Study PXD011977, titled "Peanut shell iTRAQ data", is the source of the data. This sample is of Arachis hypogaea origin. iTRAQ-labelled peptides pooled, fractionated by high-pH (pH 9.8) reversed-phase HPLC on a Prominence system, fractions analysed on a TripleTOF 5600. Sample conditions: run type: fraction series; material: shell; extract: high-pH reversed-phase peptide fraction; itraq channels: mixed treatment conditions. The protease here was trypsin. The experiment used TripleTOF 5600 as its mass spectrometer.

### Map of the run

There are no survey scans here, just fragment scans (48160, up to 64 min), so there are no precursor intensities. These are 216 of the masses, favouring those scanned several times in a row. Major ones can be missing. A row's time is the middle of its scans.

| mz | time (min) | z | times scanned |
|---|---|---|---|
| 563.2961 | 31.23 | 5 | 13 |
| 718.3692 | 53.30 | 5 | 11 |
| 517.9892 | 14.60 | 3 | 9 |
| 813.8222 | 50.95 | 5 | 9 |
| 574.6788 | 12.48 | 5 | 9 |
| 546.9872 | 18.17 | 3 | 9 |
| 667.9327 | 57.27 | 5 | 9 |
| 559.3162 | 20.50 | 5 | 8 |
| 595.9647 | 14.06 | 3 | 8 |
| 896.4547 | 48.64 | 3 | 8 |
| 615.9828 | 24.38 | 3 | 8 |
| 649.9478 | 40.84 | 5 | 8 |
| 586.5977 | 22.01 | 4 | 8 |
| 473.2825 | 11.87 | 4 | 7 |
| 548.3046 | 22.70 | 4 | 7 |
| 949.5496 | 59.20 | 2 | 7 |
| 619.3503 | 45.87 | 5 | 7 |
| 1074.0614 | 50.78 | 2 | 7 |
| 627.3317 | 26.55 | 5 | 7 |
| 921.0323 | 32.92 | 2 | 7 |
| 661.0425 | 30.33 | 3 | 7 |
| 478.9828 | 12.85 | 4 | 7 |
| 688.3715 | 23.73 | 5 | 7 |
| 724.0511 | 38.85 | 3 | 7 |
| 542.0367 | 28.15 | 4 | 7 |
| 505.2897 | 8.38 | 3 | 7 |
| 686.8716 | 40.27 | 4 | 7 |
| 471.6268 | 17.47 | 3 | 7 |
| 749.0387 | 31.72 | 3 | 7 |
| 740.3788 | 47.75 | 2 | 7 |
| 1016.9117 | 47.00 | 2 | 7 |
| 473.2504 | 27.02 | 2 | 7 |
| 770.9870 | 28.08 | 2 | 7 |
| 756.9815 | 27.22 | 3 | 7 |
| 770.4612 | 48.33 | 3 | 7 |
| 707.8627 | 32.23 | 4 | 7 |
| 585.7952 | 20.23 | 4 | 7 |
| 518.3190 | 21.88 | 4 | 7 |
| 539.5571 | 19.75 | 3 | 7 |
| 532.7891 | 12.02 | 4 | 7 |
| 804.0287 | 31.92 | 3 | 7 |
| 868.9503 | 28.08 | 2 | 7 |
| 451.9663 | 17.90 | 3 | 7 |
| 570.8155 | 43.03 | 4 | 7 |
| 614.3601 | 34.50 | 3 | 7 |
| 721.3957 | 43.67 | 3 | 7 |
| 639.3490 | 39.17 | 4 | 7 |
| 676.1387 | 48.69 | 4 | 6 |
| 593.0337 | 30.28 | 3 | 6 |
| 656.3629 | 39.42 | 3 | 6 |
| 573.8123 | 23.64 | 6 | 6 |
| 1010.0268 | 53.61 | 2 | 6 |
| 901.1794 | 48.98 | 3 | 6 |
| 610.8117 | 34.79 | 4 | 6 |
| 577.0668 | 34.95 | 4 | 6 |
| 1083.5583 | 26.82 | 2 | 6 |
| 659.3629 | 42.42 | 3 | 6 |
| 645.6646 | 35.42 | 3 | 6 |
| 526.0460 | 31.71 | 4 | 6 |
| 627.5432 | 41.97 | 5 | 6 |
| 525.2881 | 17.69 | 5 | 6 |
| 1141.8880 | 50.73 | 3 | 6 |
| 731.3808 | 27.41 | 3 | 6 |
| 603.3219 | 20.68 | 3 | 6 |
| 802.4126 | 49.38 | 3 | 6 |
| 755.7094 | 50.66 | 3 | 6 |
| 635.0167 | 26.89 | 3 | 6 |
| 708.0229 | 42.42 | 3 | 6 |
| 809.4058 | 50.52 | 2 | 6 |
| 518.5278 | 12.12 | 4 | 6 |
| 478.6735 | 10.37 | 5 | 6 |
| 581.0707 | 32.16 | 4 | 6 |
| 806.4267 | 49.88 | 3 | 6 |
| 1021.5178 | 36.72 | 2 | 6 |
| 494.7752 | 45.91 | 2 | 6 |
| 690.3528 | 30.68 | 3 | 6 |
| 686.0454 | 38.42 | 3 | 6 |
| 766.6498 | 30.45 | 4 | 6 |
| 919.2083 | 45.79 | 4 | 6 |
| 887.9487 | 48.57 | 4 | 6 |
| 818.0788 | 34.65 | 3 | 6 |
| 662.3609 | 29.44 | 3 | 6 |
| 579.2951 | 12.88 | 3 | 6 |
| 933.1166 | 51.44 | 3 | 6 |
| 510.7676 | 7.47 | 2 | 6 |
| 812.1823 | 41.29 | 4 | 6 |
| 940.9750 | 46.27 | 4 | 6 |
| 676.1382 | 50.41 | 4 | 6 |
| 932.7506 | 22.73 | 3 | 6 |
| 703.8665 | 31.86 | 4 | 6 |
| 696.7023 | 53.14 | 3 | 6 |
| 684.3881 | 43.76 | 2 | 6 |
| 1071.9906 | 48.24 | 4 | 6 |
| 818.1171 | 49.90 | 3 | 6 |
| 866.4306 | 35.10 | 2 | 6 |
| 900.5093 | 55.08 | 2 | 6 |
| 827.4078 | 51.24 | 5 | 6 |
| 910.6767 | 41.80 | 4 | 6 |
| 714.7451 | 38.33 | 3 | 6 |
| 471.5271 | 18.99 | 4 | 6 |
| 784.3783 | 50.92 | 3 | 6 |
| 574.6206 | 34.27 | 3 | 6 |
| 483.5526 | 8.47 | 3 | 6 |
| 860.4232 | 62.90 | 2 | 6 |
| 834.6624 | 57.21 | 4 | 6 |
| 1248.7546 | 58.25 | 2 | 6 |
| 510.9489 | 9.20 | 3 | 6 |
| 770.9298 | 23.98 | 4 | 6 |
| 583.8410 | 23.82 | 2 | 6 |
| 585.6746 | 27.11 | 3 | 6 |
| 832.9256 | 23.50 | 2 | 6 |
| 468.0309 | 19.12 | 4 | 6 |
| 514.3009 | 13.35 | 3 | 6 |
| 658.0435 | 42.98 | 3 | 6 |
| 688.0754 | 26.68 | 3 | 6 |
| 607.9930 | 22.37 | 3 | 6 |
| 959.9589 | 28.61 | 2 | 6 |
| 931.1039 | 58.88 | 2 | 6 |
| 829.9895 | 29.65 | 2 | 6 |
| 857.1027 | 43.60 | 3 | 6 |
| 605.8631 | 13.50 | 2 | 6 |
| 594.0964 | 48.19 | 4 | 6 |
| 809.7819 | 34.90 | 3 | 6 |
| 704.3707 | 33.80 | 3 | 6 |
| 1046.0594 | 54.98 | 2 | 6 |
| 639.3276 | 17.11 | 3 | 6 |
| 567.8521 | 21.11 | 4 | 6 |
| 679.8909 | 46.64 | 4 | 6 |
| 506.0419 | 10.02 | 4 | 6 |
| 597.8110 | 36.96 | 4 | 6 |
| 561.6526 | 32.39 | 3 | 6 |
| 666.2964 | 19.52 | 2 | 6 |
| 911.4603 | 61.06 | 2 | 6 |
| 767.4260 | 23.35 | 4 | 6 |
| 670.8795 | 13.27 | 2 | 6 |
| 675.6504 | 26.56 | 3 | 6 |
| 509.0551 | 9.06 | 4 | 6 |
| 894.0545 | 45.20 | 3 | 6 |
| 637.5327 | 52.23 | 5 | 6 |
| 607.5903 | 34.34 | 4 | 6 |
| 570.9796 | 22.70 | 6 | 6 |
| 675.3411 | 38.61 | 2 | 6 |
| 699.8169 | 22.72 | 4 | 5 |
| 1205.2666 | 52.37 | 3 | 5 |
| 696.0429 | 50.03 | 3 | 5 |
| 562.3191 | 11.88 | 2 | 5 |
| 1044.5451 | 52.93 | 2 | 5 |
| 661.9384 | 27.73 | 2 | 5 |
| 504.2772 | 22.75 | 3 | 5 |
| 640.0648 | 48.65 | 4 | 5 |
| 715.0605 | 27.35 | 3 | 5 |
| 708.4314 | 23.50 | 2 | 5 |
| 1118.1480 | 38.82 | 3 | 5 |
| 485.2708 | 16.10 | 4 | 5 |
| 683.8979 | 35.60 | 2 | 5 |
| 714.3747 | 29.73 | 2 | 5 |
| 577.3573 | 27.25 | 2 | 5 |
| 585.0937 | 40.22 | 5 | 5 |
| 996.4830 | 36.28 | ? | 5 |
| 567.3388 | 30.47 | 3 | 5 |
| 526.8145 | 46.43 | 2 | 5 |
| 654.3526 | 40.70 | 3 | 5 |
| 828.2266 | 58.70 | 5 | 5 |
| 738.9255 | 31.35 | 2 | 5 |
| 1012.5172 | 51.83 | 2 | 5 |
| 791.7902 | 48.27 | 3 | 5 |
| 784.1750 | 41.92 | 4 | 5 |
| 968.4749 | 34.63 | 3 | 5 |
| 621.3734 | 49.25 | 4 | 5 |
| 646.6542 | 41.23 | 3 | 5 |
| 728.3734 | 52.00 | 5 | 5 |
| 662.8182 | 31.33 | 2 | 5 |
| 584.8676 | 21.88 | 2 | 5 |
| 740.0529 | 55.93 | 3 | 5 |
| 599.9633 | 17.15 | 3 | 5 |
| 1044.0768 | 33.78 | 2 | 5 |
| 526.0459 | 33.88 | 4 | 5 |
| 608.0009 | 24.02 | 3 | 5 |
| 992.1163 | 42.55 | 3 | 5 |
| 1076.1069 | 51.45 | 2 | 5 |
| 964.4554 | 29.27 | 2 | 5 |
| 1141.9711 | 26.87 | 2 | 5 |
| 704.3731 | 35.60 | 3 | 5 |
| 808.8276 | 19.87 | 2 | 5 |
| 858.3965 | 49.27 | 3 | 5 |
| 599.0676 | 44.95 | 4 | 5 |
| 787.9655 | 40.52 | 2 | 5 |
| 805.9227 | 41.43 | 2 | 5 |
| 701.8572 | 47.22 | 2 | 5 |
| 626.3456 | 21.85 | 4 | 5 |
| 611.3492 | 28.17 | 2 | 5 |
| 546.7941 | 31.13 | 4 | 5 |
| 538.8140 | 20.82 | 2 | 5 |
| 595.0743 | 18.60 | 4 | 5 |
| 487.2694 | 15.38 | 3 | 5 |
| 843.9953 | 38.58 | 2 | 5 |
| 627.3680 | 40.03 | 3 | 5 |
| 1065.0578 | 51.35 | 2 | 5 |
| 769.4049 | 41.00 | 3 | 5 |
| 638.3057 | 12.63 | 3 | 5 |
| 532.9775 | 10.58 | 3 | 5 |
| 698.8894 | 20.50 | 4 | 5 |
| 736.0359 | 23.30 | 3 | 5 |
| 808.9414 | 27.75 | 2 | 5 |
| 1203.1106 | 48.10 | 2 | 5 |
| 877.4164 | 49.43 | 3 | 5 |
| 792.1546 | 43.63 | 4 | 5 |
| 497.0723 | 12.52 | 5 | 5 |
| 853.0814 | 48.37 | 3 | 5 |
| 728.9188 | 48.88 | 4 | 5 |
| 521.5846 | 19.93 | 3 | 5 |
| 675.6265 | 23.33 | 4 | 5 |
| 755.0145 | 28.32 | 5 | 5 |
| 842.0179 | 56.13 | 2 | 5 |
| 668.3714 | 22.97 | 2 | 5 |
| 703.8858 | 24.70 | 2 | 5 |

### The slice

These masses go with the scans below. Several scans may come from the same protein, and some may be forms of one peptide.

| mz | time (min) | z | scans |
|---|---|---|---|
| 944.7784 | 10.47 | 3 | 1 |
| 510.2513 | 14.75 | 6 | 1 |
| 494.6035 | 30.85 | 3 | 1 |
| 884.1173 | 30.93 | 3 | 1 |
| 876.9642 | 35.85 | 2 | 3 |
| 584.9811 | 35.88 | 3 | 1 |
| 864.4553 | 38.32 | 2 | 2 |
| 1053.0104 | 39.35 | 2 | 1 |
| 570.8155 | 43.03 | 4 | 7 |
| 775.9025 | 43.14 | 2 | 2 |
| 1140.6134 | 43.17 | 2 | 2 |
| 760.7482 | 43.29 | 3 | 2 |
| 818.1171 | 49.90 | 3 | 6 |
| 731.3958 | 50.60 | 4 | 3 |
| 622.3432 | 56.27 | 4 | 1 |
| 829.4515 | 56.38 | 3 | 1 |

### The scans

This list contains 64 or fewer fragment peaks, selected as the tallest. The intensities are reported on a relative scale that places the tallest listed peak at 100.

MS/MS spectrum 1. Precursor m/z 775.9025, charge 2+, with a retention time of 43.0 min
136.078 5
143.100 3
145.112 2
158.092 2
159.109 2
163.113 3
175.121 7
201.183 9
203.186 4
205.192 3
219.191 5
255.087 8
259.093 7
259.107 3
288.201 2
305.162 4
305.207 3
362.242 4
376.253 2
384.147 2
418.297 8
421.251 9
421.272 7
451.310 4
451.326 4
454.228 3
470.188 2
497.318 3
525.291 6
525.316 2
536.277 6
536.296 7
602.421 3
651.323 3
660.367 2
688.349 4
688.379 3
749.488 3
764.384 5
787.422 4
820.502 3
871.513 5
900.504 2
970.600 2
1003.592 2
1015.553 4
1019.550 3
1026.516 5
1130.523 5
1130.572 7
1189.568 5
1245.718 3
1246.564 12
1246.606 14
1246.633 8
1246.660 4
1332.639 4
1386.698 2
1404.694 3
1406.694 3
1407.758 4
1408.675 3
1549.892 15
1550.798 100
Interpretation: [iTRAQ8plex]-GYYVLN[Deamidated]DVFR
Assignment confidence: 99%
Other contenders: n/a
Source protein: Ras GTPase-activating protein-binding protein (Ahy_B01g056636, A0A445AZ83)
Fragment assignments: 175.121 (y1 +R) | 421.251 (y3 +VF) | 536.277 (y4 +D) | 764.384 (y6 +LN[Deamidated]) | 1026.516 (y8 +YV) | 1189.568 (y9 +Y) | 525.291 (b2 +[iTRAQ8plex]-GY) | 688.349 (b3 +Y) | 787.422 (b4 +V) | 900.504 (b5 +L) | 1130.572 (b7 +N[Deamidated]D) | 158.092 (y1-NH3) | 305.162 (y2-NH3) | 660.367 (a3) | 1550.798 (precursor) | 305.207 (cleaved tag)

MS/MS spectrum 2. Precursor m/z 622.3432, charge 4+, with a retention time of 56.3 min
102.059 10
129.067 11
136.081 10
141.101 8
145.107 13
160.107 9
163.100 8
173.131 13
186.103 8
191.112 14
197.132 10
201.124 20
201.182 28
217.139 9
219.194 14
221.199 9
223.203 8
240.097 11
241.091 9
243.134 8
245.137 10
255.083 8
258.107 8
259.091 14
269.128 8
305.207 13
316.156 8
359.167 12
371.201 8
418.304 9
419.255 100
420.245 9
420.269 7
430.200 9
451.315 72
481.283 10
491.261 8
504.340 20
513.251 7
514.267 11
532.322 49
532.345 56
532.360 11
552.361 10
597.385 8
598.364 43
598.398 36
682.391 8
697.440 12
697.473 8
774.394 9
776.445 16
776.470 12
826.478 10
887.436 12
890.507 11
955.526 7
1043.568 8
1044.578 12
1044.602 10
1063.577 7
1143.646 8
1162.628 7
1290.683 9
Interpretation: [iTRAQ8plex]-NLPFNATVEQLEEVFK[iTRAQ8plex]
Assignment confidence: 99%
Other contenders: n/a
Source protein: Ras GTPase-activating protein-binding protein (Ahy_B01g056636, A0A445AZ83)
Fragment assignments: 451.315 (y1 +K[iTRAQ8plex]) | 598.398 (y2 +F) | 955.526 (y5 +EEV) | 419.255 (b1 +[iTRAQ8plex]-N) | 532.345 (b2 +L) | 776.470 (b4 +PF) | 890.507 (b5 +N) | 1290.683 (b9) | 1044.578 (b7-H2O) | 1143.646 (b8-H2O) | 504.340 (a2)

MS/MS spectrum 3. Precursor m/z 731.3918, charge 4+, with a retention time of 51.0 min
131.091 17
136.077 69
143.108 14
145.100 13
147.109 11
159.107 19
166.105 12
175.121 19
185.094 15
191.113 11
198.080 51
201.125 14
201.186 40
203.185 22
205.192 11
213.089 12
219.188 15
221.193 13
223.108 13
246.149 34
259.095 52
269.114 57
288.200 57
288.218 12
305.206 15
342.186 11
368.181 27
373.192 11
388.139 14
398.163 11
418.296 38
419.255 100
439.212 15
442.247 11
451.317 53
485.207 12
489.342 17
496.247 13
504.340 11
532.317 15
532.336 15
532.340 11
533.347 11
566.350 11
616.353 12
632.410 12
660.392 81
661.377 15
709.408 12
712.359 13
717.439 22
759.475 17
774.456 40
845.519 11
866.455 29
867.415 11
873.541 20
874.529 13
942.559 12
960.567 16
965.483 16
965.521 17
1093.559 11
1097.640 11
Interpretation: [iTRAQ8plex]-LALDGVSPSAGLPPFGAIEEMDK[iTRAQ8plex]
Assignment confidence: 90%
Other contenders: n/a
Source protein: EF-hand domain-containing protein (Ahy_B03g067726, A0A445A7L2)
Fragment assignments: 451.317 (y1 +K[iTRAQ8plex]) | 566.350 (y2 +D) | 418.296 (b1 +[iTRAQ8plex]-L) | 489.342 (b2 +A) | 717.439 (b4 +LD) | 774.456 (b5 +G) | 873.541 (b6 +V) | 960.567 (b7 +S) | 712.359 (y10-NH3++) | 942.559 (b7-H2O)

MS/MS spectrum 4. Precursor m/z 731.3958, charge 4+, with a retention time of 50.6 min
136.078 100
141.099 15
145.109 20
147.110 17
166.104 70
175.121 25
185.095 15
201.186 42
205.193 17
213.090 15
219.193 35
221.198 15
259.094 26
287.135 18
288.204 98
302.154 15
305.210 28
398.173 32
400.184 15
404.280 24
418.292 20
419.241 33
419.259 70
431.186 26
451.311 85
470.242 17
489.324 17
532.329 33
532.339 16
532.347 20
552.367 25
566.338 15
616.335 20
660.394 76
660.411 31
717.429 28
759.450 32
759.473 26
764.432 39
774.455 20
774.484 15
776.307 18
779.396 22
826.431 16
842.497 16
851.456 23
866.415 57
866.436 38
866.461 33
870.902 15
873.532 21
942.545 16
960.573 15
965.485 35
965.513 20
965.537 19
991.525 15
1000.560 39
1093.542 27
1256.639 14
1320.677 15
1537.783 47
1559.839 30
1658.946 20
Same precursor as scan 3 and at about the same time. Shared peaks include scan 3's b1, b4, b5, b6, b7, y1 and y2.
Interpretation: [iTRAQ8plex]-LALDGVSPSAGLPPFGAIEEMDK[iTRAQ8plex]
Assignment confidence: 90%
Other contenders: n/a
Source protein: EF-hand domain-containing protein (Ahy_B03g067726, A0A445A7L2)
Fragment assignments: 451.311 (y1 +K[iTRAQ8plex]) | 566.338 (y2 +D) | 826.431 (y4 +EM) | 1537.783 (y11) | 418.292 (b1 +[iTRAQ8plex]-L) | 489.324 (b2 +A) | 717.429 (b4 +LD) | 774.455 (b5 +G) | 873.532 (b6 +V) | 960.573 (b7 +S) | 942.545 (b7-H2O) | 305.210 (cleaved tag)

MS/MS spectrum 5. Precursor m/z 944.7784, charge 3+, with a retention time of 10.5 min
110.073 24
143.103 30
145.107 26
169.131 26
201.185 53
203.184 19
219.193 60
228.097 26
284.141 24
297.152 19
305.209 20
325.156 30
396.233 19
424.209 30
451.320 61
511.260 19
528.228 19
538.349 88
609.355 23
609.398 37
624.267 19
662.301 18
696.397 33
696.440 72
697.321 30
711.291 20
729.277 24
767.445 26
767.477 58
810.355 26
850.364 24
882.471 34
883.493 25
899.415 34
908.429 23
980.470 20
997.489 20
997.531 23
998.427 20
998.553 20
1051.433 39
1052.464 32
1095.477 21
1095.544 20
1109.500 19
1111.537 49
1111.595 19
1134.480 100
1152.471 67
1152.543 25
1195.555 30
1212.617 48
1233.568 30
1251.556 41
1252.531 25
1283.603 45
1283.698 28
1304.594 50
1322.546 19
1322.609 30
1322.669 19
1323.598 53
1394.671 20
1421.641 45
Interpretation: [Acetyl]-ANPVSDSHSNTVAVQATNDDASASK[iTRAQ8plex]
Assignment confidence: 99%
Other contenders: n/a
Source protein: Leucine carboxyl methyltransferase 1 homolog (Ahy_A04g017796, A0A445DC48)
Fragment assignments: 451.320 (y1 +K[iTRAQ8plex]) | 538.349 (y2 +S) | 609.398 (y3 +A) | 767.445 (y5 +AS) | 882.471 (y6 +D) | 1111.537 (y8 +ND) | 1212.617 (y9 +T) | 228.097 (b2 +[Acetyl]-AN) | 325.156 (b3 +P) | 511.260 (b5 +VS) | 850.364 (b8 +DSH) | 1051.433 (b10 +SN) | 1152.471 (b11 +T) | 1251.556 (b12 +V) | 1322.609 (b13 +A) | 1421.641 (b14 +V) | 980.470 (y7-NH3) | 1195.555 (y9-NH3) | 1394.671 (y11-NH3) | 1095.544 (y19-NH3++) | 1152.543 (y20-H2O++) | 1134.480 (b11-H2O) | 1233.568 (b12-H2O) | 1304.594 (b13-H2O) | 297.152 (a3) | 110.073 (immonium H) | 305.209 (cleaved tag)

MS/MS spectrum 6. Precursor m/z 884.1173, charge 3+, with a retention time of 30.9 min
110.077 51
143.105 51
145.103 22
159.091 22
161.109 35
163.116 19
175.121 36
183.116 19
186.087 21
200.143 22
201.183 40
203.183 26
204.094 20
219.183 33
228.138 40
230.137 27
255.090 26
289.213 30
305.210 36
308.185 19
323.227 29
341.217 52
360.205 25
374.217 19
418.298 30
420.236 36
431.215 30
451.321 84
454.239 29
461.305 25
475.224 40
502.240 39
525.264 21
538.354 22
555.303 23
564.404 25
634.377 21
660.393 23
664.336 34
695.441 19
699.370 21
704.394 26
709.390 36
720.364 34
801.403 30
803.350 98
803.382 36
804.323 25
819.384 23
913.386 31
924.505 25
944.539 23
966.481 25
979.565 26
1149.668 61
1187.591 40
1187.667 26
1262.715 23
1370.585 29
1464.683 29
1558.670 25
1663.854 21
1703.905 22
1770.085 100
Interpretation: unknown

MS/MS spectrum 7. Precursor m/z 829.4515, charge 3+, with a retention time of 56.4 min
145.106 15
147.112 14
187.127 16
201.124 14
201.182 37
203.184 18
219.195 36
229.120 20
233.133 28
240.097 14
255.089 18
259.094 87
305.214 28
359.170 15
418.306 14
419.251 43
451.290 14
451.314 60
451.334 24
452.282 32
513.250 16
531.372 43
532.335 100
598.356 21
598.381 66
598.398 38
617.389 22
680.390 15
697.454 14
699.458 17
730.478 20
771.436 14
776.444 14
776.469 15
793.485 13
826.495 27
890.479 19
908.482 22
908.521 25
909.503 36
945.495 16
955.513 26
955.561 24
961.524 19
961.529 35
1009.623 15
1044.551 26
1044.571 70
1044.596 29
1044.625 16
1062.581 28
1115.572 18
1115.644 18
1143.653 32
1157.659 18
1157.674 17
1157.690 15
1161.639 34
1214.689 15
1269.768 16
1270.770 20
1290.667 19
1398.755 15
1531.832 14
The same neutral mass as scan 2, in a different charge state and at about the same time. The peaks in common include scan 2's b1, b2, b9 and y1.
Interpretation: [iTRAQ8plex]-NLPFNATVEQLEEVFK[iTRAQ8plex]
Assignment confidence: 99%
Other contenders: n/a
Source protein: Ras GTPase-activating protein-binding protein (Ahy_B01g056636, A0A445AZ83)
Fragment assignments: 451.314 (y1 +K[iTRAQ8plex]) | 598.381 (y2 +F) | 697.454 (y3 +V) | 826.495 (y4 +E) | 419.251 (b1 +[iTRAQ8plex]-N) | 532.335 (b2 +L) | 776.444 (b4 +PF) | 961.529 (b6 +NA) | 1062.581 (b7 +T) | 1161.639 (b8 +V) | 1290.667 (b9 +E) | 1531.832 (b11 +QL) | 1044.571 (b7-H2O) | 1143.653 (b8-H2O) | 359.170 (int PFN)
Apparently also in the isolation window: [iTRAQ8plex]-QLALQEGLLVGISSGAAAAAAIR [z=3] - 617.389 (b3) | 771.436 (y9) | 1044.596 (b7) | 1157.674 (b8)

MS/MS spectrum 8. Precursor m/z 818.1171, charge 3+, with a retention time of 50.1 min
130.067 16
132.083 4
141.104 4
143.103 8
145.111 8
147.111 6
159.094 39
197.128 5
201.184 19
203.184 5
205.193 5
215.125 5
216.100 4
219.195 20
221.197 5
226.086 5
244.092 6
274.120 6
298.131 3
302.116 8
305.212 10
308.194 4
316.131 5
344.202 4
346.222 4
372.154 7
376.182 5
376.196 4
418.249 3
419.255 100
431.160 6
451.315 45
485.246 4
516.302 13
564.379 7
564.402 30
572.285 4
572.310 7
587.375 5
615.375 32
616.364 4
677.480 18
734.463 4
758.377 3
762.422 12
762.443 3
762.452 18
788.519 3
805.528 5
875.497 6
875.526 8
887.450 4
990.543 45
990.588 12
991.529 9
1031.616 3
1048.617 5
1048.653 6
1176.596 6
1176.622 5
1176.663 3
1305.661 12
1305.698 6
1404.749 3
Interpretation: [iTRAQ8plex]-NPVFLDWEVNEQLLK[iTRAQ8plex]
Assignment confidence: 99%
Other contenders: n/a
Source protein: Complex III subunit II (Ahy_A03g014535, A0A445DY18)
Fragment assignments: 451.315 (y1 +K[iTRAQ8plex]) | 564.402 (y2 +L) | 677.480 (y3 +L) | 805.528 (y4 +Q) | 1048.617 (y6 +NE) | 419.255 (b1 +[iTRAQ8plex]-N) | 516.302 (b2 +P) | 615.375 (b3 +V) | 762.443 (b4 +F) | 875.526 (b5 +L) | 990.543 (b6 +D) | 1176.622 (b7 +W) | 1305.661 (b8 +E) | 1404.749 (b9 +V) | 788.519 (y4-NH3) | 1031.616 (y6-NH3) | 587.375 (a3) | 197.128 (int PV) | 244.092 (int NE) | 376.182 (int FLD) | 758.377 (int PVFLDW) | 159.094 (immonium W) | 305.212 (cleaved tag)

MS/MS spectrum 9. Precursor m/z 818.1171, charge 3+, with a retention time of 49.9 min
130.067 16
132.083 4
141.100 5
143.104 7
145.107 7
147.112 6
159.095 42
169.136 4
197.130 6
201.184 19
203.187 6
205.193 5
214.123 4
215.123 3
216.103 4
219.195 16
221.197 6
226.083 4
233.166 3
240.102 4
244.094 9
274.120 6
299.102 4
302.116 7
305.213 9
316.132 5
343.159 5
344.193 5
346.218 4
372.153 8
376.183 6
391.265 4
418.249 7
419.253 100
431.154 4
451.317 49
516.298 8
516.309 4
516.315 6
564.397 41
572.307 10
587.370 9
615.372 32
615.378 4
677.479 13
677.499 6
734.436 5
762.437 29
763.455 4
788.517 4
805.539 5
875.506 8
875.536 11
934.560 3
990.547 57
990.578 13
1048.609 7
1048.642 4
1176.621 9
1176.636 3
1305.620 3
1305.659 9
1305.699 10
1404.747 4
The same precursor as scan 8 and at about the same time. Shared peaks include that scan's b6, b7, b8, b9, y1, y2, y3 and y4.
Interpretation: [iTRAQ8plex]-NPVFLDWEVNEQLLK[iTRAQ8plex]
Assignment confidence: 99%
Other contenders: n/a
Source protein: Complex III subunit II (Ahy_A03g014535, A0A445DY18)
Fragment assignments: 451.317 (y1 +K[iTRAQ8plex]) | 564.397 (y2 +L) | 677.479 (y3 +L) | 805.539 (y4 +Q) | 1048.642 (y6 +NE) | 419.253 (b1 +[iTRAQ8plex]-N) | 516.309 (b2 +P) | 615.378 (b3 +V) | 762.437 (b4 +F) | 875.536 (b5 +L) | 990.547 (b6 +D) | 1176.636 (b7 +W) | 1305.659 (b8 +E) | 1404.747 (b9 +V) | 788.517 (y4-NH3) | 391.265 (a1) | 226.083 (int NE-H2O) | 244.094 (int NE) | 343.159 (int EVN) | 344.193 (int PVF) | 376.183 (int FLD) | 431.154 (int DWE) | 572.307 (int PVFLD) | 159.095 (immonium W) | 305.213 (cleaved tag)

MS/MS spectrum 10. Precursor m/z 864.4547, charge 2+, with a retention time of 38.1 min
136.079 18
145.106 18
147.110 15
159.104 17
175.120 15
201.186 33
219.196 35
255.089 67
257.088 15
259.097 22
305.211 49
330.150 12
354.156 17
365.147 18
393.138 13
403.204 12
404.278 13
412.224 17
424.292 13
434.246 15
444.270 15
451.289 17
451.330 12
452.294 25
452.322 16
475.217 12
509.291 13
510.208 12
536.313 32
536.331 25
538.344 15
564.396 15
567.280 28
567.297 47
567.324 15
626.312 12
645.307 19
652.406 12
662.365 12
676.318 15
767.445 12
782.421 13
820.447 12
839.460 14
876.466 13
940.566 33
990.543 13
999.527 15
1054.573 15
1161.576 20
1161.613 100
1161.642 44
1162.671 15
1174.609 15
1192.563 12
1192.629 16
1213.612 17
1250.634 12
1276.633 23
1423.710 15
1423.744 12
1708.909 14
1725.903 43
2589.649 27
Interpretation: [iTRAQ8plex]-FDPSQVVDVYVR
Assignment confidence: 90%
Other contenders: n/a
Source protein: 60S ribosomal protein L12 (Ahy_A08g039308, A0A445BVX4)
Fragment assignments: 175.120 (y1 +R) | 536.313 (y4 +VYV) | 1161.613 (y10) | 1276.633 (y11 +D) | 567.297 (b2 +[iTRAQ8plex]-FD) | 1192.629 (b8) | 1174.609 (b8-H2O) | 424.292 (a1) | 305.211 (cleaved tag)

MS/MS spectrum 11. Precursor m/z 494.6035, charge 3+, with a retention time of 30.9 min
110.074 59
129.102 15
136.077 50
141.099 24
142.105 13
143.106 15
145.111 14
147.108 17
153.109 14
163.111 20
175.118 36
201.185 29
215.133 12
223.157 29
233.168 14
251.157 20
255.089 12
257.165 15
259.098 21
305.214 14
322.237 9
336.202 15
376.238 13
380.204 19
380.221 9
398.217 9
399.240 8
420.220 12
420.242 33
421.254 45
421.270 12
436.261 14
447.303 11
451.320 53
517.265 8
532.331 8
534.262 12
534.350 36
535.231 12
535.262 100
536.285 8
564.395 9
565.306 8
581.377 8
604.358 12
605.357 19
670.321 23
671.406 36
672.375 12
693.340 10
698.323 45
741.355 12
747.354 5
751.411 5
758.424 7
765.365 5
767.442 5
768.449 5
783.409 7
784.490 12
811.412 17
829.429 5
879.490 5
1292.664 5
Interpretation: [iTRAQ8plex]-DDYIHLFVR
Assignment confidence: 99%
Other contenders: n/a
Source protein: Leucine carboxyl methyltransferase 1 homolog (Ahy_A04g017796, A0A445DC48)
Fragment assignments: 175.118 (y1 +R) | 421.254 (y3 +FV) | 534.350 (y4 +L) | 671.406 (y5 +H) | 336.202 (y5++) | 784.490 (y6 +I) | 420.242 (b1 +[iTRAQ8plex]-D) | 535.262 (b2 +D) | 698.323 (b3 +Y) | 811.412 (b4 +I) | 257.165 (y2-NH3) | 767.442 (y6-NH3) | 517.265 (b2-H2O) | 398.217 (int HLF) | 110.074 (immonium H) | 136.077 (immonium Y) | 305.214 (cleaved tag) | 768.449 (y6-NH3 isotope)

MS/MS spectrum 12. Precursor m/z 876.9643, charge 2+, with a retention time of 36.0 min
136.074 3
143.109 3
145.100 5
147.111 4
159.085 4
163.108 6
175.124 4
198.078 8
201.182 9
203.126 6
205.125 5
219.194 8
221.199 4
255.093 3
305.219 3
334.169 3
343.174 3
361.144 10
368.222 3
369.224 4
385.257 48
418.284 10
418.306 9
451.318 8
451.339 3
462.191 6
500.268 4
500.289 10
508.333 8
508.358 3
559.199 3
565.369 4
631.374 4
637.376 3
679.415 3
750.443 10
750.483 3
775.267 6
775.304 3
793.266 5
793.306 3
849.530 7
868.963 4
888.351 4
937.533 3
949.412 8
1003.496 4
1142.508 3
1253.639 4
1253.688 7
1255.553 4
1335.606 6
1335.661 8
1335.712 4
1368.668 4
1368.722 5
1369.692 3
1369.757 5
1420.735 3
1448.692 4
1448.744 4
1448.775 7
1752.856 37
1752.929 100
Interpretation: [iTRAQ8plex]-LFNASTSLDDPLR
Assignment confidence: 99%
Other contenders: n/a
Source protein: Glycosyltransferase N-terminal domain-containing protein (Ahy_A07g031574, A0A445C4C9)
Fragment assignments: 385.257 (y3 +PLR) | 500.289 (y4 +D) | 1003.496 (y9) | 1335.661 (y12 +FNA) | 418.306 (b1 +[iTRAQ8plex]-L) | 565.369 (b2 +F) | 679.415 (b3 +N) | 750.443 (b4 +A) | 1253.688 (b9) | 1368.668 (b10 +D) | 1448.744 (b11-NH3)

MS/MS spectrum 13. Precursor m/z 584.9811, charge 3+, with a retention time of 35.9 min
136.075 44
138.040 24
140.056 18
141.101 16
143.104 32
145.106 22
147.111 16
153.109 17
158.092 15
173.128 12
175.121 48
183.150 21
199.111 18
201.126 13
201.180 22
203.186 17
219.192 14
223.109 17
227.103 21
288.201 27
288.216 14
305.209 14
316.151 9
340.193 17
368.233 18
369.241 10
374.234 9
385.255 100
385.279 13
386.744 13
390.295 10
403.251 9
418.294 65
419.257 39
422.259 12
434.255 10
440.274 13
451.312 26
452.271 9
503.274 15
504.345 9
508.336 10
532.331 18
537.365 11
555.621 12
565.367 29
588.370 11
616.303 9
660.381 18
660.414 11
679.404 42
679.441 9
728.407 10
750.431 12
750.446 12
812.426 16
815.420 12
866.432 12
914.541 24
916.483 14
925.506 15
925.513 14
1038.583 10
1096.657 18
Same neutral mass as scan 12, at another charge and at about the same time. The peaks in common include scan 12's b2, b3, b4 and y3.
Interpretation: [iTRAQ8plex]-LFNASTSLDDPLR
Assignment confidence: 99%
Other contenders: n/a
Source protein: Glycosyltransferase N-terminal domain-containing protein (Ahy_A07g031574, A0A445C4C9)
Fragment assignments: 175.121 (y1 +R) | 288.201 (y2 +L) | 385.255 (y3 +P) | 728.407 (y6 +LDD) | 815.420 (y7 +S) | 916.483 (y8 +T) | 418.294 (b1 +[iTRAQ8plex]-L) | 565.367 (b2 +F) | 679.404 (b3 +N) | 750.446 (b4 +A) | 158.092 (y1-NH3) | 368.233 (y3-NH3) | 390.295 (a1) | 537.365 (a2) | 316.151 (int SLD)

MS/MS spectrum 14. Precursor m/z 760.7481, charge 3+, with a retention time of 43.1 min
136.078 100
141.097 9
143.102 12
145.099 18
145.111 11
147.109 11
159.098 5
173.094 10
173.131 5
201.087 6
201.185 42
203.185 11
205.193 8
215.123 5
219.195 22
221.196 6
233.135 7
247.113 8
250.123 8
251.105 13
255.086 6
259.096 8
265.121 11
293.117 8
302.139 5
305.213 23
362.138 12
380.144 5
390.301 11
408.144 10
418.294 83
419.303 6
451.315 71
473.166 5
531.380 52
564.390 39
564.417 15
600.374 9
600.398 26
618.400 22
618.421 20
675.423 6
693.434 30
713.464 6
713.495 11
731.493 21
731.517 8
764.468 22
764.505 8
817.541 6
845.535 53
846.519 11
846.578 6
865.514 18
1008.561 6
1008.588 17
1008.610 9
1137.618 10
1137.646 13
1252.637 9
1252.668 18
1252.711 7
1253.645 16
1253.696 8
Interpretation: [iTRAQ8plex]-ILSLNYEDYTAEIK[iTRAQ8plex]
Assignment confidence: 99%
Other contenders: n/a
Source protein: Ras GTPase-activating protein-binding protein (Ahy_B01g056636, A0A445AZ83)
Fragment assignments: 451.315 (y1 +K[iTRAQ8plex]) | 564.390 (y2 +I) | 693.434 (y3 +E) | 764.468 (y4 +A) | 865.514 (y5 +T) | 418.294 (b1 +[iTRAQ8plex]-I) | 531.380 (b2 +L) | 618.421 (b3 +S) | 731.493 (b4 +L) | 845.535 (b5 +N) | 1008.610 (b6 +Y) | 1137.646 (b7 +E) | 1252.668 (b8 +D) | 675.423 (y3-H2O) | 600.398 (b3-H2O) | 713.495 (b4-H2O) | 390.301 (a1) | 817.541 (a5) | 201.087 (int AE) | 380.144 (int DYT) | 136.078 (immonium Y) | 305.213 (cleaved tag)

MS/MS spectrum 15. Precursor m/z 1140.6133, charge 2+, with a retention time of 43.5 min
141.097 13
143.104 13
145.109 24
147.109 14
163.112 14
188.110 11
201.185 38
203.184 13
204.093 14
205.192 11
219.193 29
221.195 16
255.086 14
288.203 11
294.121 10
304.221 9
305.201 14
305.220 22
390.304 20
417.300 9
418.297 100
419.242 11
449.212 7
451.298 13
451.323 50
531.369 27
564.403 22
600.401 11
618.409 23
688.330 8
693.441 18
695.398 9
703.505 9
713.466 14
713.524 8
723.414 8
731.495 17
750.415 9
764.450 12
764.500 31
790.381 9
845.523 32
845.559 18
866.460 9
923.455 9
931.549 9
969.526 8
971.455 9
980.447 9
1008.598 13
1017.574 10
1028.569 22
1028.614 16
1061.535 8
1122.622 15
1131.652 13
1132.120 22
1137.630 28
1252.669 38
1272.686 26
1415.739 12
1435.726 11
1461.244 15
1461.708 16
Same neutral mass as scan 14, in a different charge state and at about the same time. Shared peaks include that scan's b3, b4, b6, b7, b8, y1, y2 and y3.
Interpretation: [iTRAQ8plex]-ILSLNYEDYTAEIK[iTRAQ8plex]
Assignment confidence: 99%
Other contenders: n/a
Source protein: Ras GTPase-activating protein-binding protein (Ahy_B01g056636, A0A445AZ83)
Fragment assignments: 451.323 (y1 +K[iTRAQ8plex]) | 564.403 (y2 +I) | 693.441 (y3 +E) | 1272.686 (y8) | 1435.726 (y9 +Y) | 418.297 (b1 +[iTRAQ8plex]-I) | 618.409 (b3 +LS) | 731.495 (b4 +L) | 1008.598 (b6 +NY) | 1137.630 (b7 +E) | 1252.669 (b8 +D) | 1415.739 (b9 +Y) | 600.401 (b3-H2O) | 390.304 (a1) | 703.505 (a4) | 1132.120 (precursor-NH3++)

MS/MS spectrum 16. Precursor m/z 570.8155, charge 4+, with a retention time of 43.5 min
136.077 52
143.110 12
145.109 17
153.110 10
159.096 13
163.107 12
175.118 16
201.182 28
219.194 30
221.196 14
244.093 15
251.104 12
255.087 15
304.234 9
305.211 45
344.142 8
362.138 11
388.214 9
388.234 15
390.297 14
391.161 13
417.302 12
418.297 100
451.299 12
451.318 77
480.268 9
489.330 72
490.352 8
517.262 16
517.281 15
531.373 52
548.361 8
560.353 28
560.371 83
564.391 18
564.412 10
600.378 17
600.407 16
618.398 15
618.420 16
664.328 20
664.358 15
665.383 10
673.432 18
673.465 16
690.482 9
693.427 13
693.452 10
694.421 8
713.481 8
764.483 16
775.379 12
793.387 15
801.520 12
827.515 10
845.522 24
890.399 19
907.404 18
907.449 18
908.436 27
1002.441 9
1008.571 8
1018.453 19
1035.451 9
The same neutral mass as scan 14, at another charge and at about the same time. Shared peaks include that scan's b1, b2, b3, y1 and y4.
Interpretation: [iTRAQ8plex]-ILSLNYEDYTAEIK[iTRAQ8plex]
Assignment confidence: 99%
Other contenders: n/a
Source protein: Ras GTPase-activating protein-binding protein (Ahy_B01g056636, A0A445AZ83)
Fragment assignments: 451.318 (y1 +K[iTRAQ8plex]) | 564.412 (y2 +I) | 693.452 (y3 +E) | 764.483 (y4 +A) | 775.379 (y10++) | 418.297 (b1 +[iTRAQ8plex]-I) | 531.373 (b2 +L) | 618.420 (b3 +S) | 600.407 (b3-H2O) | 713.481 (b4-H2O) | 827.515 (b5-H2O) | 390.297 (a1) | 136.077 (immonium Y) | 305.211 (cleaved tag)

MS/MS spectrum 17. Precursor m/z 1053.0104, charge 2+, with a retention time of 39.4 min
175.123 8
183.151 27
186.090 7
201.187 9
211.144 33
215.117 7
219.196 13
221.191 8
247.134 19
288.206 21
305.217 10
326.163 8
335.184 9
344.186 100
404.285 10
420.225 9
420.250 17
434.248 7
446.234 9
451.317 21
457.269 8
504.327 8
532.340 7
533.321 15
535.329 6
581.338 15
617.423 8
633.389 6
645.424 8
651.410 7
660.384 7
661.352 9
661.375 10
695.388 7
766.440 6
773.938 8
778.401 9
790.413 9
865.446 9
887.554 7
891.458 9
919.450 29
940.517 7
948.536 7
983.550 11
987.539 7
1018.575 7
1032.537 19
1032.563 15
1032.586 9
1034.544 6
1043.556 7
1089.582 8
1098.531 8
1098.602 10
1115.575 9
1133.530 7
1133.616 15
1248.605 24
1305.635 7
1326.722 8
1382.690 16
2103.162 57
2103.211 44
Interpretation: [iTRAQ8plex]-DLQEEITDGDVEIPLD
Assignment confidence: 99%
Other contenders: n/a
Source protein: 60S ribosomal protein L12 (Ahy_A08g039308, A0A445BVX4)
Fragment assignments: 344.186 (y3 +PLD) | 457.269 (y4 +I) | 533.321 (b2 +[iTRAQ8plex]-DL) | 661.375 (b3 +Q) | 790.413 (b4 +E) | 919.450 (b5 +E) | 1032.563 (b6 +I) | 1133.616 (b7 +T) | 1248.605 (b8 +D) | 1305.635 (b9 +G) | 326.163 (y3-H2O) | 1115.575 (b7-H2O) | 633.389 (a3)

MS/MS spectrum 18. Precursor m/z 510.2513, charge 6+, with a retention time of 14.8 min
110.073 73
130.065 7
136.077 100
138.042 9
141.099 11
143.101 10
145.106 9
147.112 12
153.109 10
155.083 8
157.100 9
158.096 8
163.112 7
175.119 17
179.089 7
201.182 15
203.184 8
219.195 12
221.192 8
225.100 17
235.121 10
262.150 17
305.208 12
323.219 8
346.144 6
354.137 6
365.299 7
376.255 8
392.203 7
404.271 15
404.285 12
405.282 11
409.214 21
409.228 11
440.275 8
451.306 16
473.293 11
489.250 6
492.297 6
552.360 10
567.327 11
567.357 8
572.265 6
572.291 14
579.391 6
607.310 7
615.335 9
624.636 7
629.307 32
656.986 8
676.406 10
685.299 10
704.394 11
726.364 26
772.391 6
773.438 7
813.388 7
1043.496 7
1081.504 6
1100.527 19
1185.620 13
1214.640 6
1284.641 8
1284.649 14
Interpretation: unidentified

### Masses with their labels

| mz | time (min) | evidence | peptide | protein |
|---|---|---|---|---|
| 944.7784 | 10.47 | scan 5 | [Acetyl]-ANPVSDSHSNTVAVQATNDDASASK[iTRAQ8plex] | Leucine carboxyl methyltransferase 1 homolog (A0A445DC48) |
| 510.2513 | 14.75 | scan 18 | unassigned | - |
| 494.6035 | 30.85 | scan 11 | [iTRAQ8plex]-DDYIHLFVR | Leucine carboxyl methyltransferase 1 homolog (A0A445DC48) |
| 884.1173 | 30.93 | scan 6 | unassigned | - |
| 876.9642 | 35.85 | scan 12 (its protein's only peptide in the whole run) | [iTRAQ8plex]-LFNASTSLDDPLR | Glycosyltransferase N-terminal domain-containing protein (A0A445C4C9) (rests on one peptide) |
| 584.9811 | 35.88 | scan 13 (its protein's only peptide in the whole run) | [iTRAQ8plex]-LFNASTSLDDPLR | Glycosyltransferase N-terminal domain-containing protein (A0A445C4C9) (rests on one peptide) |
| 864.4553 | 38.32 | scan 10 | [iTRAQ8plex]-FDPSQVVDVYVR | 60S ribosomal protein L12 (A0A445BVX4) |
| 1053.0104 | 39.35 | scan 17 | [iTRAQ8plex]-DLQEEITDGDVEIPLD | 60S ribosomal protein L12 (A0A445BVX4) |
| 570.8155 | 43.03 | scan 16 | [iTRAQ8plex]-ILSLNYEDYTAEIK[iTRAQ8plex] | Ras GTPase-activating protein-binding protein (A0A445AZ83) |
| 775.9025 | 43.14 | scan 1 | [iTRAQ8plex]-GYYVLN[Deamidated]DVFR | Ras GTPase-activating protein-binding protein (A0A445AZ83) |
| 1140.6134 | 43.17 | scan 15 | [iTRAQ8plex]-ILSLNYEDYTAEIK[iTRAQ8plex] | Ras GTPase-activating protein-binding protein (A0A445AZ83) |
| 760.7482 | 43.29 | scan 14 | [iTRAQ8plex]-ILSLNYEDYTAEIK[iTRAQ8plex] | Ras GTPase-activating protein-binding protein (A0A445AZ83) |
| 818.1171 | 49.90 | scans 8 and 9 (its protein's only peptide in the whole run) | [iTRAQ8plex]-NPVFLDWEVNEQLLK[iTRAQ8plex] | Complex III subunit II (A0A445DY18) (rests on one peptide) |
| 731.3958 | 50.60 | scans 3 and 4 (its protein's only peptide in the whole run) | [iTRAQ8plex]-LALDGVSPSAGLPPFGAIEEMDK[iTRAQ8plex] | EF-hand domain-containing protein (A0A445A7L2) (rests on one peptide) |
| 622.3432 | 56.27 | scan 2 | [iTRAQ8plex]-NLPFNATVEQLEEVFK[iTRAQ8plex] | Ras GTPase-activating protein-binding protein (A0A445AZ83) |
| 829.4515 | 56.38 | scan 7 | [iTRAQ8plex]-NLPFNATVEQLEEVFK[iTRAQ8plex] | Ras GTPase-activating protein-binding protein (A0A445AZ83) |

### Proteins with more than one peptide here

- Scans 1, 2, 7, 14, 15 and 16: 3 peptides of Ras GTPase-activating protein-binding protein (Ahy_B01g056636, A0A445AZ83). These scans cover residues 68-81, 123-132 and 308-323 of its 465 residues.
- Scans 5 and 11: 2 peptides of Leucine carboxyl methyltransferase 1 homolog (Ahy_A04g017796, A0A445DC48). These scans cover residues 2-26 and 37-45 of its 371 residues.
- Scans 10 and 17: 2 peptides of 60S ribosomal protein L12 (Ahy_A08g039308, A0A445BVX4). These scans cover residues 5-16 and 151-166 of its 166 residues.